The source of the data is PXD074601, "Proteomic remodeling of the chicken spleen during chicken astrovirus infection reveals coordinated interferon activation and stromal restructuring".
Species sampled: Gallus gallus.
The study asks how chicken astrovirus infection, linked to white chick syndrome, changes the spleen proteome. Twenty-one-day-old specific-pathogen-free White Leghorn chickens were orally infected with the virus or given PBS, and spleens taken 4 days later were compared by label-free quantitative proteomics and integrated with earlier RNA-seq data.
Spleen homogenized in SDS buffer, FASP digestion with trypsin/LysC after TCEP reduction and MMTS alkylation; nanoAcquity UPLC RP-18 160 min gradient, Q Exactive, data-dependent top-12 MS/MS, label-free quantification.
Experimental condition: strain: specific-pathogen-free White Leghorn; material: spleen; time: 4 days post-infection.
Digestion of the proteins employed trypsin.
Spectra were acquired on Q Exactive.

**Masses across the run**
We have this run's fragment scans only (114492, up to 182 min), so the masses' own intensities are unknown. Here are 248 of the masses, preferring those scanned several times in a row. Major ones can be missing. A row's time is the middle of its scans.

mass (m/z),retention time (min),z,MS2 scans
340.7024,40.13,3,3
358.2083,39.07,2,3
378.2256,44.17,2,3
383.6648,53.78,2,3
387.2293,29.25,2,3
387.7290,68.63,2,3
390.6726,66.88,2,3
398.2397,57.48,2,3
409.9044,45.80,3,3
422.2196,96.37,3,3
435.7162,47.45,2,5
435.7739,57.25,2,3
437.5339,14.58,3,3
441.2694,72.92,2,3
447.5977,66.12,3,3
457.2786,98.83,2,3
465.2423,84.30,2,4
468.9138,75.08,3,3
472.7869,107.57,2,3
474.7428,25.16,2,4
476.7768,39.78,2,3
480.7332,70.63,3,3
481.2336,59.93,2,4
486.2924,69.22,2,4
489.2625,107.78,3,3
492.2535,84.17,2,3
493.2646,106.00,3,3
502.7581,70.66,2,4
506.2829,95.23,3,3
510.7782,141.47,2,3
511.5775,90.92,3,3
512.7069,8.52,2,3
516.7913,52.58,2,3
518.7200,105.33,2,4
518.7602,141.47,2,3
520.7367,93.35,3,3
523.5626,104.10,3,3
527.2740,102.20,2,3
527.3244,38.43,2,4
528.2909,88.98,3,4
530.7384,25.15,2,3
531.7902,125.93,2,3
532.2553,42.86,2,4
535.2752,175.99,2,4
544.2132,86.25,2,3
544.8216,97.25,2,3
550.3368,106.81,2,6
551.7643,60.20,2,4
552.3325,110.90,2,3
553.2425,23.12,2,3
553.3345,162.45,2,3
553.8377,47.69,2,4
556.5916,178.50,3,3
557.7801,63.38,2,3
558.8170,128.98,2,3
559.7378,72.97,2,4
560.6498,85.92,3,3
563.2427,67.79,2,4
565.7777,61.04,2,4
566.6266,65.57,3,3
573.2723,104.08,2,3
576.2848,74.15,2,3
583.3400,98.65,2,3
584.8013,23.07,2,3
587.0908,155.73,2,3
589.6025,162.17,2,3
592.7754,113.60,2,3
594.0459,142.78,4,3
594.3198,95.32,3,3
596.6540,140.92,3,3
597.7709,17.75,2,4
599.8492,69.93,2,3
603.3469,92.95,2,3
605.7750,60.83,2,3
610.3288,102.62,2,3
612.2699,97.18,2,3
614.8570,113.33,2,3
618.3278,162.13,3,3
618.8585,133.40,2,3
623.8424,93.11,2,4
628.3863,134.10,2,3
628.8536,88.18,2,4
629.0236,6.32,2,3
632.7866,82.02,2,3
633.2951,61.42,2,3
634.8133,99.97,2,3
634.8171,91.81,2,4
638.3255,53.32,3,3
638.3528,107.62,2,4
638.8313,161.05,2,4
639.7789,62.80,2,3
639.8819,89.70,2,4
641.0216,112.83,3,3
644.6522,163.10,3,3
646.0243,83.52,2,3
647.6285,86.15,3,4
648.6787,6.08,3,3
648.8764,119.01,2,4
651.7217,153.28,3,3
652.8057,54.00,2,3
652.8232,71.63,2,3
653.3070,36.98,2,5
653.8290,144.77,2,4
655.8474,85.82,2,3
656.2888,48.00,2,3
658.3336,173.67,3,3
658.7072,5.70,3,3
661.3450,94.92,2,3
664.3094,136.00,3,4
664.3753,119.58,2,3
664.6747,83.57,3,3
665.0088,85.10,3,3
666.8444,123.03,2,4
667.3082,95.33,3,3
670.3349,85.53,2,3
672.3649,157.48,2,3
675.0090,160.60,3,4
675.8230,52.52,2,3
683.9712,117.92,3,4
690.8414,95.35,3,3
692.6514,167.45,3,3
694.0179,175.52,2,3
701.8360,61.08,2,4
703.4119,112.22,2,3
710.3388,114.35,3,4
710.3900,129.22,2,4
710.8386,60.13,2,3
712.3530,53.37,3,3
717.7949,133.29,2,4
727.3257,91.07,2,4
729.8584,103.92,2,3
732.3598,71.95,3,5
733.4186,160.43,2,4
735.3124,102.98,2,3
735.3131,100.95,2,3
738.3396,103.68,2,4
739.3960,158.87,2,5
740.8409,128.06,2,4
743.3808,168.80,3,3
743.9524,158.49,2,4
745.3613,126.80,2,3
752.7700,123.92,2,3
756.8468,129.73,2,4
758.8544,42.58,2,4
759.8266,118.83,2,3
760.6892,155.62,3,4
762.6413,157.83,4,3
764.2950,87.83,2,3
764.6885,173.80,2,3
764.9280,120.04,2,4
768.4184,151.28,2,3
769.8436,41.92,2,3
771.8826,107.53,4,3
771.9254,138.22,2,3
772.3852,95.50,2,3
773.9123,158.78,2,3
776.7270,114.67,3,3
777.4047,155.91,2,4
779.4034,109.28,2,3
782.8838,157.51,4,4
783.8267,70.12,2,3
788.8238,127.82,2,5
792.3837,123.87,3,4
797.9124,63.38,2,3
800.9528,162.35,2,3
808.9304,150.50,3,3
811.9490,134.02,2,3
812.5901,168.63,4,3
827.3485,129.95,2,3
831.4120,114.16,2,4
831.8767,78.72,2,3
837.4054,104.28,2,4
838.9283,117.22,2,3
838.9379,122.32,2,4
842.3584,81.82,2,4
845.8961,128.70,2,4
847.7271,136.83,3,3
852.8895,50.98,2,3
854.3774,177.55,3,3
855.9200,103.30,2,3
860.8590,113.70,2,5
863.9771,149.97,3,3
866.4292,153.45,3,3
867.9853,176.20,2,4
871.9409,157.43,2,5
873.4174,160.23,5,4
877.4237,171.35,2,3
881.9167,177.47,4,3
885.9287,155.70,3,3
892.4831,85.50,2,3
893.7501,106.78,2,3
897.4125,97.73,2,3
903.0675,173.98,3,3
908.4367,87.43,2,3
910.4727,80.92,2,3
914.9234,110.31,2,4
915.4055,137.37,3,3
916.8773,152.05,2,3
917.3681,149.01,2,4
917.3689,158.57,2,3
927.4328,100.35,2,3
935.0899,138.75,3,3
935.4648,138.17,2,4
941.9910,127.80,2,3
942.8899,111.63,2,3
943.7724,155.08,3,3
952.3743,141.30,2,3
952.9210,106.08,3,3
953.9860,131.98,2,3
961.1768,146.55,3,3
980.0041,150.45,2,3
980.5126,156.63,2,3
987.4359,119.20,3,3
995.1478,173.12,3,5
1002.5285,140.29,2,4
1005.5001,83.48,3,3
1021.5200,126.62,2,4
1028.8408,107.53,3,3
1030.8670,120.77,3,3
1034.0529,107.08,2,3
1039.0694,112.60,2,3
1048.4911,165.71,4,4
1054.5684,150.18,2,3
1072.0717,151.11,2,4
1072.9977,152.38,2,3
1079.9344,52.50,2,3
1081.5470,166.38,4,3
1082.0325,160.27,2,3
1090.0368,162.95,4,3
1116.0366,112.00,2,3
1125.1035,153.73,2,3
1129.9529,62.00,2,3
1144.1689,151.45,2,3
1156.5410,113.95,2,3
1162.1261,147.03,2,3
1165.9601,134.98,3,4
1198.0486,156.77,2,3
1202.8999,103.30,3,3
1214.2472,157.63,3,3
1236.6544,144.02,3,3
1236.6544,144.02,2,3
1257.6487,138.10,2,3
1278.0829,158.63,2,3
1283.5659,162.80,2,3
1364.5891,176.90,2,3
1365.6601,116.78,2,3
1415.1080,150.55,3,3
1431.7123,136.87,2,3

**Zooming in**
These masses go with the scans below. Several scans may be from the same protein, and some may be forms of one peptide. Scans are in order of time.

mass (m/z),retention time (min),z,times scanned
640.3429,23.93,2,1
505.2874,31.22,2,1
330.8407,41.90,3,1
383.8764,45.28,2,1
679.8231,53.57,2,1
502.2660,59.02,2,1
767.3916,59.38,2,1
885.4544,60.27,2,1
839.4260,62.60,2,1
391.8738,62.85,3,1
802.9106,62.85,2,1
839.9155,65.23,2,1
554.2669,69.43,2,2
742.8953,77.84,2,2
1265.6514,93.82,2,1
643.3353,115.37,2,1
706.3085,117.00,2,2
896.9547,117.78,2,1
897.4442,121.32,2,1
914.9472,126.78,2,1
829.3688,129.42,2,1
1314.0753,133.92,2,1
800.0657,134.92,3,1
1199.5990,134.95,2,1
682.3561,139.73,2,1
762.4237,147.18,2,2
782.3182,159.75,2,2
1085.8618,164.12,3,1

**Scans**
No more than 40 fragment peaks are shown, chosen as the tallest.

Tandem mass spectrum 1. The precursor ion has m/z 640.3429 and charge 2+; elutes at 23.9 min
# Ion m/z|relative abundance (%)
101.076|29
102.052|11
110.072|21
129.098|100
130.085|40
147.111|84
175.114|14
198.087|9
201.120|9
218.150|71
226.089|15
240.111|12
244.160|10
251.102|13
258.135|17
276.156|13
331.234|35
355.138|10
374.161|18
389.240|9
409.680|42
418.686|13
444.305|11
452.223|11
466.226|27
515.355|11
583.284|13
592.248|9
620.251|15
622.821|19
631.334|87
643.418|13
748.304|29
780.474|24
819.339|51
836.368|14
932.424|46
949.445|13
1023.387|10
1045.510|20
Annotation:
| m/z | ion |
|---|---|
| 631.33 | precursor-H2O(2+) |
| 147.11 | y1 |
| 218.15 | y2 |
| 819.34 | b7-NH3 |
| 932.42 | b8-NH3 |
| 409.68 | b7-H2O(2+) |
| 130.09 | y1-NH3 |
| 331.23 | y3 |
| 748.30 | b6-NH3 |
| 466.23 | b8-H2O(2+) |
| 780.47 | y7 |
| 110.07 | immonium H |
| 1045.51 | b9-NH3 |
| 374.16 | b6-H2O(2+) |
| 836.37 | b7 |
| 949.45 | b8 |
| 643.42 | y6 |
| 418.69 | b7(2+) |
| 515.36 | y5 |
| 201.12 | y2-NH3 |
Proposed sequence: QNEQHQAILAK [99%]

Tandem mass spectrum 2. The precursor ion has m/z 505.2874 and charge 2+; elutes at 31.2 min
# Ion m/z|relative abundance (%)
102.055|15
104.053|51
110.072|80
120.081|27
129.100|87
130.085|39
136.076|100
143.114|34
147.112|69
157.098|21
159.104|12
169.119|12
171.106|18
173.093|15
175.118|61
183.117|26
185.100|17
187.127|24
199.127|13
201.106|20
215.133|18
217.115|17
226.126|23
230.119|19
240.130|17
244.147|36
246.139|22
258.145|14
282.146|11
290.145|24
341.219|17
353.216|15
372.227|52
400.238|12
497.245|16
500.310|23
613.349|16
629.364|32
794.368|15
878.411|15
Annotation:
| m/z | ion |
|---|---|
| 147.11 | y1 |
| 372.23 | y3 |
| 130.09 | y1-NH3 |
| 629.36 | y5 |
| 500.31 | y4 |
| 102.06 | immonium E |
| 258.15 | y2-NH3 |
| 400.24 | y7(2+) |
| 282.15 | b3 |
Proposed sequence: [-17.0265]-QVAVEKPQK [90%]

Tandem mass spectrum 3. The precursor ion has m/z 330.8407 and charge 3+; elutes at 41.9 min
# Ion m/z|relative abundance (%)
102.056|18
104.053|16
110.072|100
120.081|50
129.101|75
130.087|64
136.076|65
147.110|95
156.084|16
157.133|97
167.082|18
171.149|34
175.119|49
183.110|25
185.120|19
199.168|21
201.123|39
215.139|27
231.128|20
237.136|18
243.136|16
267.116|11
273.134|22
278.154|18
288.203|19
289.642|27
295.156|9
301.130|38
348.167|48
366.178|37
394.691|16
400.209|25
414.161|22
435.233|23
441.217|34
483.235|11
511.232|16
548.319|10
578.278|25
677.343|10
Annotation:
| m/z | ion |
|---|---|
| 110.07 | immonium H |
| 157.13 | a2 |
| 147.11 | y1 |
| 129.10 | y1-H2O |
| 136.08 | immonium Y |
| 130.09 | y1-NH3 |
| 348.17 | internal EVH-H2O |
| 301.13 | internal HY |
| 366.18 | internal EVH |
| 441.22 | y3 |
| 289.64 | y4(2+) |
| 215.14 | internal LE-CO |
| 578.28 | y4 |
| 273.13 | internal HY-CO |
| 237.14 | internal VH |
| 278.15 | y2 |
| 102.06 | immonium E |
| 104.05 | immonium M |
| 243.14 | internal LE |
| 394.69 | y6-H2O(2+) |
| 677.34 | y5 |
Proposed sequence: ALEVHYMK [99%]

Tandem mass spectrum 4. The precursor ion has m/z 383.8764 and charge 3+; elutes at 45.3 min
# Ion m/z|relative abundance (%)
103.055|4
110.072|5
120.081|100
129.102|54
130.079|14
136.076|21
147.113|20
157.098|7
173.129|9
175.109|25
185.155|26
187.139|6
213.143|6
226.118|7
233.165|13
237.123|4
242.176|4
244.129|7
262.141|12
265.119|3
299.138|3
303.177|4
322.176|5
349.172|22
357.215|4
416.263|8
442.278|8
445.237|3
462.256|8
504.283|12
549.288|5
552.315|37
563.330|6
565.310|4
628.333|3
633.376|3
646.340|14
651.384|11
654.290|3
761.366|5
Annotation:
| m/z | ion |
|---|---|
| 120.08 | immonium F |
| 129.10 | y1-H2O |
| 349.17 | y3 |
| 147.11 | y1 |
| 646.34 | y6 |
| 233.17 | a2 |
| 262.14 | y2 |
| 504.28 | b4 |
| 462.26 | y4 |
| 244.13 | y2-H2O |
| 761.37 | y7 |
| 549.29 | y5 |
| 357.22 | internal LKD |
| 628.33 | y6-H2O |
| 445.24 | y8(2+) |
Proposed sequence: FLKDPSLSDK [99%]

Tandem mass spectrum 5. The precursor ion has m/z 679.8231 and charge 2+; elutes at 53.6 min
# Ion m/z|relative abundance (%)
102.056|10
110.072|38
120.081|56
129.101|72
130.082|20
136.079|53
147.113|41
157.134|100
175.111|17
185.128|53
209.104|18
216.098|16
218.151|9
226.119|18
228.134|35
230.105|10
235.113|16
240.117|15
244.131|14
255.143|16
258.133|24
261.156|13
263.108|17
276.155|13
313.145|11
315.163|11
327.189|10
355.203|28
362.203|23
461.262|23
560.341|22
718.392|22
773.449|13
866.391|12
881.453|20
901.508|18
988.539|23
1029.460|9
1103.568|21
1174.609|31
Annotation:
| m/z | ion |
|---|---|
| 120.08 | immonium F |
| 147.11 | y1 |
| 110.07 | immonium H |
| 355.20 | y3 |
| 718.39 | y6 |
| 881.45 | y7 |
| 218.15 | y2 |
Proposed sequence: FDNTYSYIHAK [99%]
Probable second peptide in the scan: AIADSGANVVVTGGK (2+, m/z 679.87): b2 185.13, y3 261.16, y4 362.20, y6 560.34, y8 773.45, y10 901.51, y11 988.54, y12 1103.57, y13 1174.61

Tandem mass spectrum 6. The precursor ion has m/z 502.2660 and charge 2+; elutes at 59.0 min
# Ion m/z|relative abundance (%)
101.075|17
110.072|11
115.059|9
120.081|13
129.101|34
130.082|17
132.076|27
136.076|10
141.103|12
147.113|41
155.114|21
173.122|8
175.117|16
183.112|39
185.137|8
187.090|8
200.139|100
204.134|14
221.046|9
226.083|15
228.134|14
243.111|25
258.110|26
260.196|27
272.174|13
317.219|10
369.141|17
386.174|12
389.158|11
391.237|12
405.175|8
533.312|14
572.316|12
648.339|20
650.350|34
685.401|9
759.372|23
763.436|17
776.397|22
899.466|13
Annotation:
| m/z | ion |
|---|---|
| 200.14 | a2 |
| 147.11 | y1 |
| 129.10 | y1-H2O |
| 260.20 | y2 |
| 258.11 | internal DAA |
| 759.37 | y7-NH3 |
| 776.40 | y7 |
| 648.34 | y6 |
| 533.31 | y5 |
| 228.13 | b2 |
| 391.24 | y3 |
Proposed sequence: NLQDAAMLK [99%]

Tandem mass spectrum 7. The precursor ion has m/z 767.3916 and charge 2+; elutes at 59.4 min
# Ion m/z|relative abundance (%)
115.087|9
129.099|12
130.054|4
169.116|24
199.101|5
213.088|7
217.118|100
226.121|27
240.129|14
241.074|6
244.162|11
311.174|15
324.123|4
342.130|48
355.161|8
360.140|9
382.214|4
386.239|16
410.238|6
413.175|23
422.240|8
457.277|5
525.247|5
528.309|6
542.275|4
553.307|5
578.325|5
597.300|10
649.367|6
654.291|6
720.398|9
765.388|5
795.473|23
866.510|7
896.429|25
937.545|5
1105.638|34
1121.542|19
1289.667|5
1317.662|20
Annotation:
| m/z | ion |
|---|---|
| 217.12 | y2 |
| 226.12 | b3-NH3 |
| 896.43 | b9 |
| 1317.66 | b13 |
| 1121.54 | b11 |
| 597.30 | b6 |
| 355.16 | internal PEQ |
| 422.24 | internal PQPV |
| 654.29 | internal PEQPAM |
| 525.25 | internal PAMPQ |
| 765.39 | b8 |
| 1289.67 | a13 |
Proposed sequence: GGKPEQPAMPQPVPT [85%]

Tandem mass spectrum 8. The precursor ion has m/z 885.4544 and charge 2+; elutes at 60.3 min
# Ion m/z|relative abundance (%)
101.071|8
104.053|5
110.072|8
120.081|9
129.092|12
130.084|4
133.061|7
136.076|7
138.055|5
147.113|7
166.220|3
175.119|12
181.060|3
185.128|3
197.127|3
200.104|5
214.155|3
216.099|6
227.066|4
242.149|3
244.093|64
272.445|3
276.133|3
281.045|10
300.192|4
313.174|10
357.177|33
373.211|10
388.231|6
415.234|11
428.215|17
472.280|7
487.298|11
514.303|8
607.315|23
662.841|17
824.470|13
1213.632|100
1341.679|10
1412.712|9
Annotation:
| m/z | ion |
|---|---|
| 1213.63 | y10 |
| 244.09 | b2 |
| 357.18 | b3 |
| 607.32 | y10(2+) |
| 428.22 | b4 |
| 662.84 | y11-NH3(2+) |
| 824.47 | y7 |
| 175.12 | y1 |
| 487.30 | y4 |
| 1341.68 | y11 |
| 1412.71 | y12 |
| 110.07 | immonium H |
| 101.07 | immonium Q |
| 136.08 | immonium Y |
| 388.23 | y3 |
| 216.10 | a2 |
| 200.10 | internal AQ |
| 227.07 | b2-NH3 |
| 300.19 | internal TVV |
| 185.13 | internal LA |
| 214.16 | internal QL-CO |
| 242.15 | internal QL |
Proposed sequence: DQLAQPYEHTVVVNR picked at isotope +1 [99%]

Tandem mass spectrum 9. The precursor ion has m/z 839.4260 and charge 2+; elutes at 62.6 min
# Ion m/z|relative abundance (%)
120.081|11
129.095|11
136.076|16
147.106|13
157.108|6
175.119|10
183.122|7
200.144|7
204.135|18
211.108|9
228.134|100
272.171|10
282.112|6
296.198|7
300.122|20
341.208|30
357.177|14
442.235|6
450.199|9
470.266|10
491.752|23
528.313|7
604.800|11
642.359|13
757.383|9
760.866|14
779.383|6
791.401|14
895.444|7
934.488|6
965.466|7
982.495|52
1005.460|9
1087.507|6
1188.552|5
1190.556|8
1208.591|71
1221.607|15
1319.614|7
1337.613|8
Annotation:
| m/z | ion |
|---|---|
| 228.13 | b2 |
| 1208.59 | y12 |
| 982.50 | y10 |
| 491.75 | y10(2+) |
| 204.14 | y2 |
| 357.18 | internal NIE |
| 642.36 | y7 |
| 604.80 | y12(2+) |
| 470.27 | b4 |
| 211.11 | b2-NH3 |
| 757.38 | y8 |
| 1319.61 | y13-H2O |
| 965.47 | y10-NH3 |
| 528.31 | y6 |
Proposed sequence: INIEPEPQDNGPAVGK [99%]

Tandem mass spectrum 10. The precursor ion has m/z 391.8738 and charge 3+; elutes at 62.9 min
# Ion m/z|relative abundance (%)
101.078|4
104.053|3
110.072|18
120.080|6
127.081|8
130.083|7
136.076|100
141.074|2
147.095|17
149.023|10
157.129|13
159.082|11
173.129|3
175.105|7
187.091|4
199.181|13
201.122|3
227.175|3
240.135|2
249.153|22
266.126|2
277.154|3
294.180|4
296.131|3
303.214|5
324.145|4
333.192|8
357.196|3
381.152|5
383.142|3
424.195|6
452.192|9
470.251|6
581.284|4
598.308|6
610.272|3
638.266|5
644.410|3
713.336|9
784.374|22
Annotation:
| m/z | ion |
|---|---|
| 136.08 | immonium Y |
| 784.37 | y6 |
| 110.07 | immonium H |
| 199.18 | internal LI-CO |
| 713.34 | y5 |
| 452.19 | internal ADQH |
| 333.19 | y2 |
| 470.25 | y3 |
| 598.31 | y4 |
| 381.15 | internal DQH |
| 324.15 | internal HW |
| 581.28 | y4-NH3 |
| 277.15 | b2 |
| 227.18 | internal LI |
| 266.13 | internal QH |
Proposed sequence: YLIADQHWK [99%]

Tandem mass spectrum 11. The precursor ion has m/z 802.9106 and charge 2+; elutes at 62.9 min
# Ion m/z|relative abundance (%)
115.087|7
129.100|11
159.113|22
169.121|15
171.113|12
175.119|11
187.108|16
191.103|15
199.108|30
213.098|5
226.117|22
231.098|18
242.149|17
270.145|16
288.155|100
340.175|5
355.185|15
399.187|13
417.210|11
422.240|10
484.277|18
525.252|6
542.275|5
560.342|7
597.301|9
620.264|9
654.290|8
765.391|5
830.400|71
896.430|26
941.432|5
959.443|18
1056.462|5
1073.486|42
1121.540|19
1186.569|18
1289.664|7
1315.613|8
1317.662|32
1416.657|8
Relative to scan 7, the neutral mass is about 71.04 Da heavier. The peaks in common include that scan's b6, b8, b9, b11 and b13. Shifted by that mass: that scan's y2 to 288.16 (y3 here).
Annotation:
| m/z | ion |
|---|---|
| 288.16 | y3 |
| 1317.66 | b13 |
| 896.43 | b9 |
| 226.12 | b3-NH3 |
| 1121.54 | b11 |
| 484.28 | y5 |
| 270.15 | y3-H2O |
| 191.10 | y2 |
| 422.24 | internal PQPV |
| 597.30 | b6 |
| 654.29 | internal PEQPAM |
| 1289.66 | a13 |
| 525.25 | internal PAMPQ |
| 765.39 | b8 |
Proposed sequence: GGKPEQPAMPQPVPTA [90%]
Probable second peptide in the scan: SVTELNEPLSNEDR (2+, m/z 801.89): y1 175.12, b2 187.11, y5 620.26, y7 830.40, y8 959.44, y9 1073.49, y10 1186.57, y11 1315.61, y12 1416.66

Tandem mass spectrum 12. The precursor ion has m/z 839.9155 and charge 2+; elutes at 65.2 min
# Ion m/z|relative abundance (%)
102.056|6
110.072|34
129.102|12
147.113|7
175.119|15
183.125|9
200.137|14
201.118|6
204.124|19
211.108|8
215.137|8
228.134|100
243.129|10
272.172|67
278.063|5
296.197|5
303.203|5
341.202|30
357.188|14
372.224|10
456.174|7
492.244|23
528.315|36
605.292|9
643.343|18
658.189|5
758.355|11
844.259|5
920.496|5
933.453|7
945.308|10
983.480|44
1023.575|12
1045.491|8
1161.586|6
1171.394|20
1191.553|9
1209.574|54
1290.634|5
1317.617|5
Compared with scan 9, the neutral mass is about 0.98 Da heavier. The peaks in common include scan 9's b2 and y6. Shifted by that mass, divided by the ion's charge: scan 9's y7 to 643.34, y10 to 983.48, y10(2+) to 492.24, y12 to 1209.57, y12(2+) to 605.29.
Annotation:
| m/z | ion |
|---|---|
| 228.13 | b2 |
| 1209.57 | y12 |
| 983.48 | y10 |
| 528.32 | y6 |
| 492.24 | y10(2+) |
| 643.34 | y7 |
| 200.14 | a2 |
| 129.10 | y1-H2O |
| 605.29 | y12(2+) |
| 211.11 | b2-NH3 |
| 456.17 | internal PQDN[+0.9840] |
| 147.11 | y1 |
| 102.06 | immonium E |
| 303.20 | y3 |
Proposed sequence: INIEPEPQDN[+0.9840]GPAVGK [99%]

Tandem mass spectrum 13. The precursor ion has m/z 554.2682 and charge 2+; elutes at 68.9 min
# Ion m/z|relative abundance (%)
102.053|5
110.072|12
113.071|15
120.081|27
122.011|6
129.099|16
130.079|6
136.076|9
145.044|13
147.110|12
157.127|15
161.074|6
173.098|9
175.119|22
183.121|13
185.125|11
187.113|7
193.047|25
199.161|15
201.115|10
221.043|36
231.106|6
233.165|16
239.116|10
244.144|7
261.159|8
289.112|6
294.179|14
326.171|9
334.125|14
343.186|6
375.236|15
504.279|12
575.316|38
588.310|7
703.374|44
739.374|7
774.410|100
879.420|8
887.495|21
Annotation:
| m/z | ion |
|---|---|
| 774.41 | y7 |
| 703.37 | y6 |
| 575.32 | y5 |
| 221.04 | b2 |
| 193.05 | a2 |
| 175.12 | y1 |
| 887.50 | y8 |
| 375.24 | y3 |
| 334.13 | b3 |
| 504.28 | y4 |
| 343.19 | y6-H2O(2+) |
| 122.01 | a1 |
Proposed sequence: C[+45.9877]AIAQAESLR [99%]

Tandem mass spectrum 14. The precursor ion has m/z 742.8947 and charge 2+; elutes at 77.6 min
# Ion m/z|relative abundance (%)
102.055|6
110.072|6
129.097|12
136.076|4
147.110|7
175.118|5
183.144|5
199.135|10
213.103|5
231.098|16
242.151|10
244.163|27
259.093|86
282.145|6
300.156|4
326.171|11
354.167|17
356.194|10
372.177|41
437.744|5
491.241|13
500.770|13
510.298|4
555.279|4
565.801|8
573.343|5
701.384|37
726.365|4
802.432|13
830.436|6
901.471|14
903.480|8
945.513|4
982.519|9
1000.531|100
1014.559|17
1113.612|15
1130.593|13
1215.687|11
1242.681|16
Annotation:
| m/z | ion |
|---|---|
| 1000.53 | y9 |
| 259.09 | b2 |
| 372.18 | b3 |
| 701.38 | y6 |
| 354.17 | b3-H2O |
| 231.10 | a2 |
| 1113.61 | y10 |
| 500.77 | y9(2+) |
| 491.24 | y4 |
| 802.43 | y7 |
| 982.52 | y9-H2O |
| 903.48 | y8 |
| 282.15 | internal PTT-H2O |
| 102.06 | a1 |
| 555.28 | internal PISEQ |
| 300.16 | internal PTT |
Proposed sequence: EEILPTTPISEQK [99%]
Probable second peptide in the scan: IQNILAEQPTVTR (2+, m/z 741.92): y1 175.12, b2 242.15, b3 356.19, y7 830.44, y8 901.47, y9 1014.56

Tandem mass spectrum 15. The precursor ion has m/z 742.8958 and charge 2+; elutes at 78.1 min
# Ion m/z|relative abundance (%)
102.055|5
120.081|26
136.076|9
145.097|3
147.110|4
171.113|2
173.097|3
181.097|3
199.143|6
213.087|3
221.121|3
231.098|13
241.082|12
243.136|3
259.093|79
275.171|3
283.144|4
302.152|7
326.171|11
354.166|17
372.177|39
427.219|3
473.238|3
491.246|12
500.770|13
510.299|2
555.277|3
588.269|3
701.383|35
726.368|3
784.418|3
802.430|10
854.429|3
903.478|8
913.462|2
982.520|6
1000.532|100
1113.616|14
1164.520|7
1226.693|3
Same precursor as scan 14. The peaks in common include scan 14's b3, y4, y6, y7, y8, y9, y9(2+) and y10.
Annotation:
| m/z | ion |
|---|---|
| 1000.53 | y9 |
| 259.09 | b2 |
| 372.18 | b3 |
| 701.38 | y6 |
| 354.17 | b3-H2O |
| 1113.62 | y10 |
| 231.10 | a2 |
| 500.77 | y9(2+) |
| 491.25 | y4 |
| 241.08 | b2-H2O |
| 802.43 | y7 |
| 903.48 | y8 |
| 982.52 | y9-H2O |
| 102.06 | a1 |
| 555.28 | internal PISEQ |
| 473.24 | y4-H2O |
| 275.17 | y2 |
| 427.22 | internal PISE |
| 1226.69 | y11 |
| 243.14 | internal EI |
Proposed sequence: EEILPTTPISEQK [99%]

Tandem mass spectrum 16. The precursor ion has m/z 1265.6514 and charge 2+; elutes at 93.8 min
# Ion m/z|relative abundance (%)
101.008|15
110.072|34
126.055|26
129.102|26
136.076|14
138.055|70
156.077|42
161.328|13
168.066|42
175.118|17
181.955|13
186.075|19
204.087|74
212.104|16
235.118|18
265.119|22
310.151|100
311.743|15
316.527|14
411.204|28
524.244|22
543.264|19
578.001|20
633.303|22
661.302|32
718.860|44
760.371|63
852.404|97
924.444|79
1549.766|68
Annotation: no assignments
Proposed sequence: not identified

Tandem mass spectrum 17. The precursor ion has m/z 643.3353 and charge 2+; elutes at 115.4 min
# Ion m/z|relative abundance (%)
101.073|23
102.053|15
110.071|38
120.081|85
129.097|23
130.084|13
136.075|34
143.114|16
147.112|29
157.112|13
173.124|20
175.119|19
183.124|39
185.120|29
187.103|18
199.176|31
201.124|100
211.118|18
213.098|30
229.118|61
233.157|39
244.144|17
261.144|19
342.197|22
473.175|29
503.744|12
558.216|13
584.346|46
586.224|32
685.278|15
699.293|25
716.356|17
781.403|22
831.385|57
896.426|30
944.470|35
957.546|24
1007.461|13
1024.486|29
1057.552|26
Annotation:
| m/z | ion |
|---|---|
| 201.12 | a2 |
| 229.12 | b2 |
| 831.39 | y7 |
| 110.07 | immonium H |
| 944.47 | y8 |
| 147.11 | y1 |
| 1057.55 | y9 |
| 342.20 | b3 |
| 716.36 | y6 |
| 102.05 | a1 |
| 130.08 | y1-NH3 |
Proposed sequence: EVLIDC[+45.9877]AHLVK [99%]

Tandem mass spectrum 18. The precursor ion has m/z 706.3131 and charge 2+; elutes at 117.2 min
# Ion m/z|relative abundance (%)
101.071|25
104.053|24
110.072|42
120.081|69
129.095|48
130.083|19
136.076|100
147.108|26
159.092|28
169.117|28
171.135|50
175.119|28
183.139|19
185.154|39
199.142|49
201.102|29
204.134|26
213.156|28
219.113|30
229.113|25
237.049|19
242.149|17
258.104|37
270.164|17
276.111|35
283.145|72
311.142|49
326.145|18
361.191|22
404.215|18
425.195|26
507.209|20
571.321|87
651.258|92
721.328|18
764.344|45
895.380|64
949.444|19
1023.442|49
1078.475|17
Annotation:
| m/z | ion |
|---|---|
| 651.26 | y5 |
| 895.38 | y7 |
| 1023.44 | y8 |
| 764.34 | y6 |
| 175.12 | y1 |
| 101.07 | immonium Q |
| 104.05 | immonium M |
Proposed sequence: MSGLQMLPEC[+45.9877]TR [90%]

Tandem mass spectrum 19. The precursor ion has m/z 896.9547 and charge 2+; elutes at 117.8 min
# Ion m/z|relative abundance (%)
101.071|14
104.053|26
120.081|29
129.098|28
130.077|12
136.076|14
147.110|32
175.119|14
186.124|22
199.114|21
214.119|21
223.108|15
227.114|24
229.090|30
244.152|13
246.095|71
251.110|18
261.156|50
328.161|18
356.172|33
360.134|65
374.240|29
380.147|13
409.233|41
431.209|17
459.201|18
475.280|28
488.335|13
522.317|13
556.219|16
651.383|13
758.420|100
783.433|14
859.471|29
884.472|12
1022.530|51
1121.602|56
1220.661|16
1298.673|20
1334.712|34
Annotation:
| m/z | ion |
|---|---|
| 758.42 | y6 |
| 246.10 | b2 |
| 360.13 | b3 |
| 1121.60 | y9 |
| 1022.53 | y8 |
| 1334.71 | y11 |
| 147.11 | y1 |
| 859.47 | y7 |
| 374.24 | y3 |
| 475.28 | y4 |
| 104.05 | immonium M |
| 186.12 | internal NV-CO |
| 214.12 | internal NV |
| 328.16 | internal NNV |
| 459.20 | b4 |
| 431.21 | a4 |
| 1220.66 | y10 |
| 556.22 | b5-NH3 |
| 136.08 | immonium Y |
Proposed sequence: MNNVNVVYTPWTNLK [99%]

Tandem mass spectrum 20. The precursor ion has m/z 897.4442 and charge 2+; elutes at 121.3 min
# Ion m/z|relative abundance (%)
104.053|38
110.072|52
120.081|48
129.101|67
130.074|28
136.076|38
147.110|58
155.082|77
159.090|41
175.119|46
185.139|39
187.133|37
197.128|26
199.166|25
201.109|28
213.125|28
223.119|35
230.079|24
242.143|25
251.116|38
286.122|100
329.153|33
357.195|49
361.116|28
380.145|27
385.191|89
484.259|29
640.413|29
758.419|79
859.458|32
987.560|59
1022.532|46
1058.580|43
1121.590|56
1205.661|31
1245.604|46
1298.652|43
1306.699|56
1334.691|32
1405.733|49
Relative to scan 19, the neutral mass is about 0.98 Da heavier. The peaks in common include scan 19's y1, y6, y7, y8, y9 and y11. Shifted by that mass: scan 19's b3 to 361.12.
Annotation:
| m/z | ion |
|---|---|
| 758.42 | y6 |
| 129.10 | y1-H2O |
| 147.11 | y1 |
| 1121.59 | y9 |
| 1022.53 | y8 |
| 159.09 | immonium W |
| 136.08 | immonium Y |
| 104.05 | immonium M |
| 1334.69 | y11 |
| 859.46 | y7 |
| 361.12 | b3 |
Proposed sequence: MN[+0.9840]NVNVVYTPWTNLK [70%]; or MNN[+0.9840]VNVVYTPWTNLK [30%]
These differ only in where the modification sits.

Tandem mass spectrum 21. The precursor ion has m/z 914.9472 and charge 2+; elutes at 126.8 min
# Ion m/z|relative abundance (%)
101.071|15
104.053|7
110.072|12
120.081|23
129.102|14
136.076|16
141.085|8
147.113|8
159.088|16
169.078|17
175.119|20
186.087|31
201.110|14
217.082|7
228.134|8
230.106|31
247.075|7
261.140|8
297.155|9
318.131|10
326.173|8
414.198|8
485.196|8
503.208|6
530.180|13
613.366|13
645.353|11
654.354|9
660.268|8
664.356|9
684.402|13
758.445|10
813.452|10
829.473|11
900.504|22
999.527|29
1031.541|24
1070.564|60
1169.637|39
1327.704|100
Annotation:
| m/z | ion |
|---|---|
| 1070.56 | y9 |
| 1169.64 | y10 |
| 999.53 | y8 |
| 175.12 | y1 |
| 684.40 | y6 |
| 613.37 | y5 |
| 813.45 | y7 |
| 414.20 | internal ADNI |
| 326.17 | internal PEV |
| 660.27 | b6 |
| 104.05 | immonium M |
| 247.08 | b2 |
Proposed sequence: MDADNIVAWEAPEVIR [99%]

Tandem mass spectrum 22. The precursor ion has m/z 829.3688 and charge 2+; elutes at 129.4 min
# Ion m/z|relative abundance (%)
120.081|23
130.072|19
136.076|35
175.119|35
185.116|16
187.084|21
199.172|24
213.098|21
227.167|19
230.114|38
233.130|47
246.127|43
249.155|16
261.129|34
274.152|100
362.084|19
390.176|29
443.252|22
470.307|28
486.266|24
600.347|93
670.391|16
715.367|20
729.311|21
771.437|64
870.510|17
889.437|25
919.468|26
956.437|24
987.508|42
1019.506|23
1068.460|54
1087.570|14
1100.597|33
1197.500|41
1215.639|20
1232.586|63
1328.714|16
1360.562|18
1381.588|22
Annotation:
| m/z | ion |
|---|---|
| 600.35 | y6 |
| 1068.46 | y10 |
| 1197.50 | y11 |
| 175.12 | y1 |
| 136.08 | immonium Y |
| 919.47 | y9 |
| 486.27 | y5-NH3 |
| 120.08 | immonium F |
| 729.31 | y13(2+) |
| 715.37 | y7 |
| 1360.56 | y12 |
Proposed sequence: LSPYEC[+45.9877]GFDPLGSAR [99%]
Probable second peptide in the scan: LISEILSESVVPDVR (2+, m/z 828.47): b4 443.25, y7 771.44, y9 987.51, y10 1100.60

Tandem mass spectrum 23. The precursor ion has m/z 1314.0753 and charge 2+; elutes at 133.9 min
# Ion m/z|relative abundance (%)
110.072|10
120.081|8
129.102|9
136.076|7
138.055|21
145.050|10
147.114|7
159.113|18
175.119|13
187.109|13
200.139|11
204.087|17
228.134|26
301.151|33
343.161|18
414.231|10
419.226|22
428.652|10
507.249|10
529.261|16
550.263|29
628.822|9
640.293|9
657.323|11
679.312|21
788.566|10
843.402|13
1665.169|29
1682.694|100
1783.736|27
Annotation:
| m/z | ion |
|---|---|
| 1682.69 | y14 |
| 301.15 | b3 |
| 550.26 | y5 |
| 1783.74 | y15 |
| 228.13 | internal NL |
| 419.23 | y4 |
| 679.31 | y6 |
| 159.11 | a2 |
| 343.16 | internal NLD |
| 529.26 | b5 |
| 187.11 | b2 |
| 843.40 | b7 |
| 200.14 | internal NL-CO |
| 657.32 | b6 |
| 414.23 | b4 |
| 129.10 | y1-H2O |
| 640.29 | b6-NH3 |
| 147.11 | y1 |
Proposed sequence: SVNLDQWTPEQIQC[+45.9877]MQEMGNTK picked at isotope +1 [99%]

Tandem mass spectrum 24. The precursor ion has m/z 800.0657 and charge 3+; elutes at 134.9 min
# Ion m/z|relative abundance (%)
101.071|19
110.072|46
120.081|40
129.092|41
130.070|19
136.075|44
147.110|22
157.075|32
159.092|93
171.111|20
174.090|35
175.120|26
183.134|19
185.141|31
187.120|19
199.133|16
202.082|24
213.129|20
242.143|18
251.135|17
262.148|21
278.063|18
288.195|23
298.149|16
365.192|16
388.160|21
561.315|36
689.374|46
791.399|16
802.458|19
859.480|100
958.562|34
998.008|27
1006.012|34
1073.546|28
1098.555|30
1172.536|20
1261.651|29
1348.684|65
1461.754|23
Annotation:
| m/z | ion |
|---|---|
| 859.48 | y7 |
| 159.09 | immonium W |
| 1348.68 | y12 |
| 689.37 | y5 |
| 110.07 | immonium H |
| 561.32 | y4 |
| 174.09 | a2 |
| 1006.01 | y18(2+) |
| 1261.65 | y11 |
| 175.12 | y1 |
| 202.08 | b2 |
| 1461.75 | y13 |
| 388.16 | b3 |
| 262.15 | y2 |
| 802.46 | y6 |
| 101.07 | immonium Q |
| 791.40 | y14-NH3(2+) |
| 365.19 | internal INH |
Proposed sequence: NSWNAINHLSSTDVGLQWLSR [99%]

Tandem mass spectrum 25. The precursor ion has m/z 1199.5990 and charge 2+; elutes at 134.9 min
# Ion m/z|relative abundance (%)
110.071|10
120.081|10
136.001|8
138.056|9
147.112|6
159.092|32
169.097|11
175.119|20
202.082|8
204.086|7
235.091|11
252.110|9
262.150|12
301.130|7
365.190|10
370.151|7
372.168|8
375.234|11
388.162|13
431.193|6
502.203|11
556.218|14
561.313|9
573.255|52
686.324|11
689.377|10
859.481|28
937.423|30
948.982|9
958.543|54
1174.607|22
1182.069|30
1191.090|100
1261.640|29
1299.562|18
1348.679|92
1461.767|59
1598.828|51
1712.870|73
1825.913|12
Same neutral mass as scan 24, in a different charge state and at about the same time. Shared peaks include scan 24's y1, y2, y4, y5, y7, y11, y12 and y13.
Annotation:
| m/z | ion |
|---|---|
| 1191.09 | precursor-NH3(2+) |
| 1348.68 | y12 |
| 1712.87 | y15 |
| 1461.77 | y13 |
| 958.54 | y8 |
| 1598.83 | y14 |
| 159.09 | immonium W |
| 937.42 | b8 |
| 1261.64 | y11 |
| 859.48 | y7 |
| 1174.61 | y10 |
| 175.12 | y1 |
| 556.22 | b5-NH3 |
| 388.16 | b3 |
| 262.15 | y2 |
| 375.23 | y3 |
| 686.32 | b6 |
| 502.20 | b4 |
| 110.07 | immonium H |
| 689.38 | y5 |
| 365.19 | internal INH |
| 252.11 | internal NH |
| 561.31 | y4 |
| 372.17 | internal WNA |
| 202.08 | b2 |
| 370.15 | b3-H2O |
| 301.13 | internal WN |
Proposed sequence: NSWNAINHLSSTDVGLQWLSR [99%]

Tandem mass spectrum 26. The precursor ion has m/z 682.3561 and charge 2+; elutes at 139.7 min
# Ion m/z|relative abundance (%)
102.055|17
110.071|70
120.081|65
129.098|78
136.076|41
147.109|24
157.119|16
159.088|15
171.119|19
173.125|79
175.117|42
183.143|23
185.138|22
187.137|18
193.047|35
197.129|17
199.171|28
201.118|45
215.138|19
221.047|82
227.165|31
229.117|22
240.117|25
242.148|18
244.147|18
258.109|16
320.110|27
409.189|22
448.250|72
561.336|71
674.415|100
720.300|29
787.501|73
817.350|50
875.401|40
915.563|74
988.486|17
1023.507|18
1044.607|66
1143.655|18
Annotation:
| m/z | ion |
|---|---|
| 674.42 | y6 |
| 915.56 | y8 |
| 787.50 | y7 |
| 448.25 | y4 |
| 561.34 | y5 |
| 1044.61 | y9 |
| 175.12 | y1 |
| 193.05 | a2 |
| 320.11 | b3 |
| 1143.66 | y10 |
| 102.06 | immonium E |
Proposed sequence: AC[+45.9877]VEQLLLSVSR [99%]

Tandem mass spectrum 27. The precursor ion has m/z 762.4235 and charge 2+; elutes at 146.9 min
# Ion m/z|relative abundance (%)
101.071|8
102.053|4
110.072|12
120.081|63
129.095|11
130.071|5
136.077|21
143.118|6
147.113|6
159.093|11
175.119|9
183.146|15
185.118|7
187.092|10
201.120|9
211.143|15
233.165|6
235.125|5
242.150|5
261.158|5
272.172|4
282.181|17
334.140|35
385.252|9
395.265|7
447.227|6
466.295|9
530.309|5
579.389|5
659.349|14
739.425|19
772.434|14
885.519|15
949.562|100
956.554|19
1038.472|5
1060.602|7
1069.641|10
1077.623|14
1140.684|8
Annotation:
| m/z | ion |
|---|---|
| 949.56 | y8 |
| 120.08 | immonium F |
| 334.14 | b3 |
| 739.43 | y6 |
| 282.18 | internal LPA |
| 211.14 | internal PL |
| 1077.62 | y9 |
| 159.09 | immonium W |
| 175.12 | y1 |
| 385.25 | y3 |
| 101.07 | immonium Q |
| 1060.60 | y9-NH3 |
| 447.23 | b4 |
| 233.17 | internal FL-CO |
| 261.16 | internal FL |
| 242.15 | internal LQ |
Proposed sequence: ADFLQPLPAWPIR [99%]

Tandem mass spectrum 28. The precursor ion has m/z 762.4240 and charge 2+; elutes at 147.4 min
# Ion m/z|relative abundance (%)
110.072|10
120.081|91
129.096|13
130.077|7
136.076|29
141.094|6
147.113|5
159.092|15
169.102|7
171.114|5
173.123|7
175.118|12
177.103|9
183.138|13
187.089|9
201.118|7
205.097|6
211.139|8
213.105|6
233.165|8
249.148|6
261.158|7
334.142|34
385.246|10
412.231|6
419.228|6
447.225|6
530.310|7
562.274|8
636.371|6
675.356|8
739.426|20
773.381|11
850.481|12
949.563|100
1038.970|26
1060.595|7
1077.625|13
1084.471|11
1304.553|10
The same precursor as scan 27. The peaks in common include that scan's b3, b4, y1, y6, y8 and y9.
Annotation:
| m/z | ion |
|---|---|
| 949.56 | y8 |
| 120.08 | immonium F |
| 334.14 | b3 |
| 739.43 | y6 |
| 159.09 | immonium W |
| 1077.63 | y9 |
| 175.12 | y1 |
| 233.17 | internal FL-CO |
| 1060.60 | y9-NH3 |
| 261.16 | internal FL |
| 447.23 | b4 |
| 419.23 | a4 |
Proposed sequence: ADFLQPLPAWPIR [90%]

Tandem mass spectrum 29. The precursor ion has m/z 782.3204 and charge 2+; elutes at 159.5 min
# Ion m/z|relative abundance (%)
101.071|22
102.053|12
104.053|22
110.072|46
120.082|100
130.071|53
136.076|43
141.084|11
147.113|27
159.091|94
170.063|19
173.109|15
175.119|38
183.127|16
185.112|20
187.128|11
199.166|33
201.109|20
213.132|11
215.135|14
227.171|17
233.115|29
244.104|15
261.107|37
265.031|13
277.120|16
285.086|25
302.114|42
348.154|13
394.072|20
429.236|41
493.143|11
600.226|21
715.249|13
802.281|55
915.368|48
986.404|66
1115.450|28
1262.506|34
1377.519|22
Annotation:
| m/z | ion |
|---|---|
| 120.08 | immonium F |
| 159.09 | immonium W |
| 986.40 | y8 |
| 802.28 | y6 |
| 915.37 | y7 |
| 302.11 | b2 |
| 175.12 | y1 |
| 1262.51 | y10 |
| 1115.45 | y9 |
| 1377.52 | y11 |
| 600.23 | y4 |
| 394.07 | internal DEC[+45.9877] |
| 277.12 | internal FE |
| 715.25 | y5 |
| 348.15 | internal FEA |
| 102.05 | immonium E |
Proposed sequence: WDFEALSDEC[+45.9877]FR [90%]

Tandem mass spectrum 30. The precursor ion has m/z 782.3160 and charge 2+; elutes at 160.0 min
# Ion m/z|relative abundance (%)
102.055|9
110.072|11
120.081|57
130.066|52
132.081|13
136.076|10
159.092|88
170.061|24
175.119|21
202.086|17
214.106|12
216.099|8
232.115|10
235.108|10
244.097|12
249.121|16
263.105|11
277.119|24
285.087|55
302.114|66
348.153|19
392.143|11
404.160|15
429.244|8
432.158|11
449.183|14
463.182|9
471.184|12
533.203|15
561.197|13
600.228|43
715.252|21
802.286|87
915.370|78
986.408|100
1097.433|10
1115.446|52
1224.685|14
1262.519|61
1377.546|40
Same precursor as scan 29. Recurring here: that scan's y4, y5, y6, y7, y8, y9, y10 and y11.
Annotation:
| m/z | ion |
|---|---|
| 986.41 | y8 |
| 159.09 | immonium W |
| 802.29 | y6 |
| 915.37 | y7 |
| 302.11 | b2 |
| 1262.52 | y10 |
| 120.08 | immonium F |
| 1115.45 | y9 |
| 600.23 | y4 |
| 1377.55 | y11 |
| 277.12 | internal FE |
| 175.12 | y1 |
| 715.25 | y5 |
| 348.15 | internal FEA |
| 249.12 | internal FE-CO |
| 449.18 | b3 |
| 471.18 | y3 |
| 392.14 | internal DFE |
| 263.11 | internal DF |
| 235.11 | internal DF-CO |
| 1097.43 | y9-H2O |
| 102.06 | immonium E |
| 463.18 | internal DFEA |
Proposed sequence: WDFEALSDEC[+45.9877]FR [99%]

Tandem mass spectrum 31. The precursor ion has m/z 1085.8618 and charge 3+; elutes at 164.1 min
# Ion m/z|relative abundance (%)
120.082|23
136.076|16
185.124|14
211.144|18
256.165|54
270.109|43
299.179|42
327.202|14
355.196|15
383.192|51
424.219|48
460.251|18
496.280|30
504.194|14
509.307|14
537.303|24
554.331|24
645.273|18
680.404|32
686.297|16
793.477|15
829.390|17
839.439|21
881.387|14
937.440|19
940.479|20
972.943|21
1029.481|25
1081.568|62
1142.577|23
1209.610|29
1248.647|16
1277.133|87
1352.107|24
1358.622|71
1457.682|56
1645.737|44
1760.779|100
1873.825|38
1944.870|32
Annotation:
| m/z | ion |
|---|---|
| 1760.78 | y16 |
| 1277.13 | y24(2+) |
| 256.17 | b3 |
| 383.19 | internal PGDI |
| 424.22 | b5-NH3 |
| 1645.74 | y15 |
| 270.11 | internal PGD |
| 1873.83 | y17 |
| 1944.87 | y18 |
| 1029.48 | y19(2+) |
| 554.33 | b6 |
| 537.30 | b6-NH3 |
| 1142.58 | y10 |
| 972.94 | y18(2+) |
| 839.44 | y7 |
| 940.48 | y8 |
| 937.44 | y17(2+) |
| 460.25 | y4 |
| 686.30 | b7-NH3 |
| 327.20 | b4 |
Proposed sequence: AALANLC[+45.9877]PGDIILAIN[+0.9840]GESTEAMTHLEAQNK [90%]

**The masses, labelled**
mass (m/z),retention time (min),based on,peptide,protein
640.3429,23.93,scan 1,QNEQHQAILAK,SMAP1
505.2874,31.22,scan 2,[-17.0265]-QVAVEKPQK,SMAP1
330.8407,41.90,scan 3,ALEVHYMK,PRCP
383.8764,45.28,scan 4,FLKDPSLSDK,PRCP
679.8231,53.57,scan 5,FDNTYSYIHAK,SEC14L3
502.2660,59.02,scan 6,NLQDAAMLK,PRCP
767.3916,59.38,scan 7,GGKPEQPAMPQPVPT,RPS3
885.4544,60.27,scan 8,DQLAQPYEHTVVVNR picked at isotope +1,SEC14L3
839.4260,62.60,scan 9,INIEPEPQDNGPAVGK,PDLIM4
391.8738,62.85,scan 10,YLIADQHWK,PRCP
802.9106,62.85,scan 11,GGKPEQPAMPQPVPTA,RPS3
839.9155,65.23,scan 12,INIEPEPQDN[+0.9840]GPAVGK,PDLIM4
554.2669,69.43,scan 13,C[+45.9877]AIAQAESLR,RPS3
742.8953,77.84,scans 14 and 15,EEILPTTPISEQK,RPS3
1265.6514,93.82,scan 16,unknown,-
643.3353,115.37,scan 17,EVLIDC[+45.9877]AHLVK,CCDC25
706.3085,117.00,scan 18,MSGLQMLPEC[+45.9877]TR,PDLIM4
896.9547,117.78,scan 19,MNNVNVVYTPWTNLK,CCDC25
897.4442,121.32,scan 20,MN[+0.9840]NVNVVYTPWTNLK (site uncertain),CCDC25
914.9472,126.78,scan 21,MDADNIVAWEAPEVIR,SEC14L3
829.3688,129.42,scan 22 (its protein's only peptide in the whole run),LSPYEC[+45.9877]GFDPLGSAR,MT-ND3 (rests on one peptide)
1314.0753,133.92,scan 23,SVNLDQWTPEQIQC[+45.9877]MQEMGNTK picked at isotope +1,SMAP1
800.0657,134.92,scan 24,NSWNAINHLSSTDVGLQWLSR,PRCP
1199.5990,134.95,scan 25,NSWNAINHLSSTDVGLQWLSR,PRCP
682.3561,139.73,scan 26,AC[+45.9877]VEQLLLSVSR,PDLIM4
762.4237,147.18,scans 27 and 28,ADFLQPLPAWPIR,PRCP
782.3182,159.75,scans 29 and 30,WDFEALSDEC[+45.9877]FR,PRCP
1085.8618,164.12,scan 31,AALANLC[+45.9877]PGDIILAIN[+0.9840]GESTEAMTHLEAQNK,PDLIM4

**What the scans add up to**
- Scans 1, 2 and 23: 3 peptides of Small ArfGAP 1 (SMAP1, A0A8V0X320). These scans cover residues 13-23, 72-93 and 186-194 of its 473 residues.
- Scans 3, 4, 6, 10, 24, 25, 27, 28, 29 and 30: 7 peptides of Lysosomal Pro-X carboxypeptidase (PRCP, A0A1D5PVG8). These scans cover residues 62-70, 229-249, 259-267, 286-298, 303-312, 376-387 and 466-473 of its 483 residues.
- Scans 5, 8 and 21: 3 peptides of SEC14 like lipid binding 3 (SEC14L3, A0A8V0X7L9). These scans cover residues 128-143, 334-348 and 427-437 of its 472 residues.
- Scans 7, 11, 13, 14 and 15: 4 peptides of DNA-(apurinic or apyrimidinic site) lyase (RPS3, F1NPA9). These scans cover residues 97-106 and 215-243 of its 243 residues.
- Scans 9, 12, 18, 26 and 31: 4 peptides of PDZ and LIM domain protein 4 (PDLIM4, Q9PW72). These scans cover residues 38-68, 71-82, 103-118 and 246-257 of its 330 residues.
- Scans 17, 19 and 20: 2 peptides of Coiled-coil domain-containing protein 25 (CCDC25, A0A8V0Y040). These scans cover residues 146-156 and 165-179 of its 288 residues.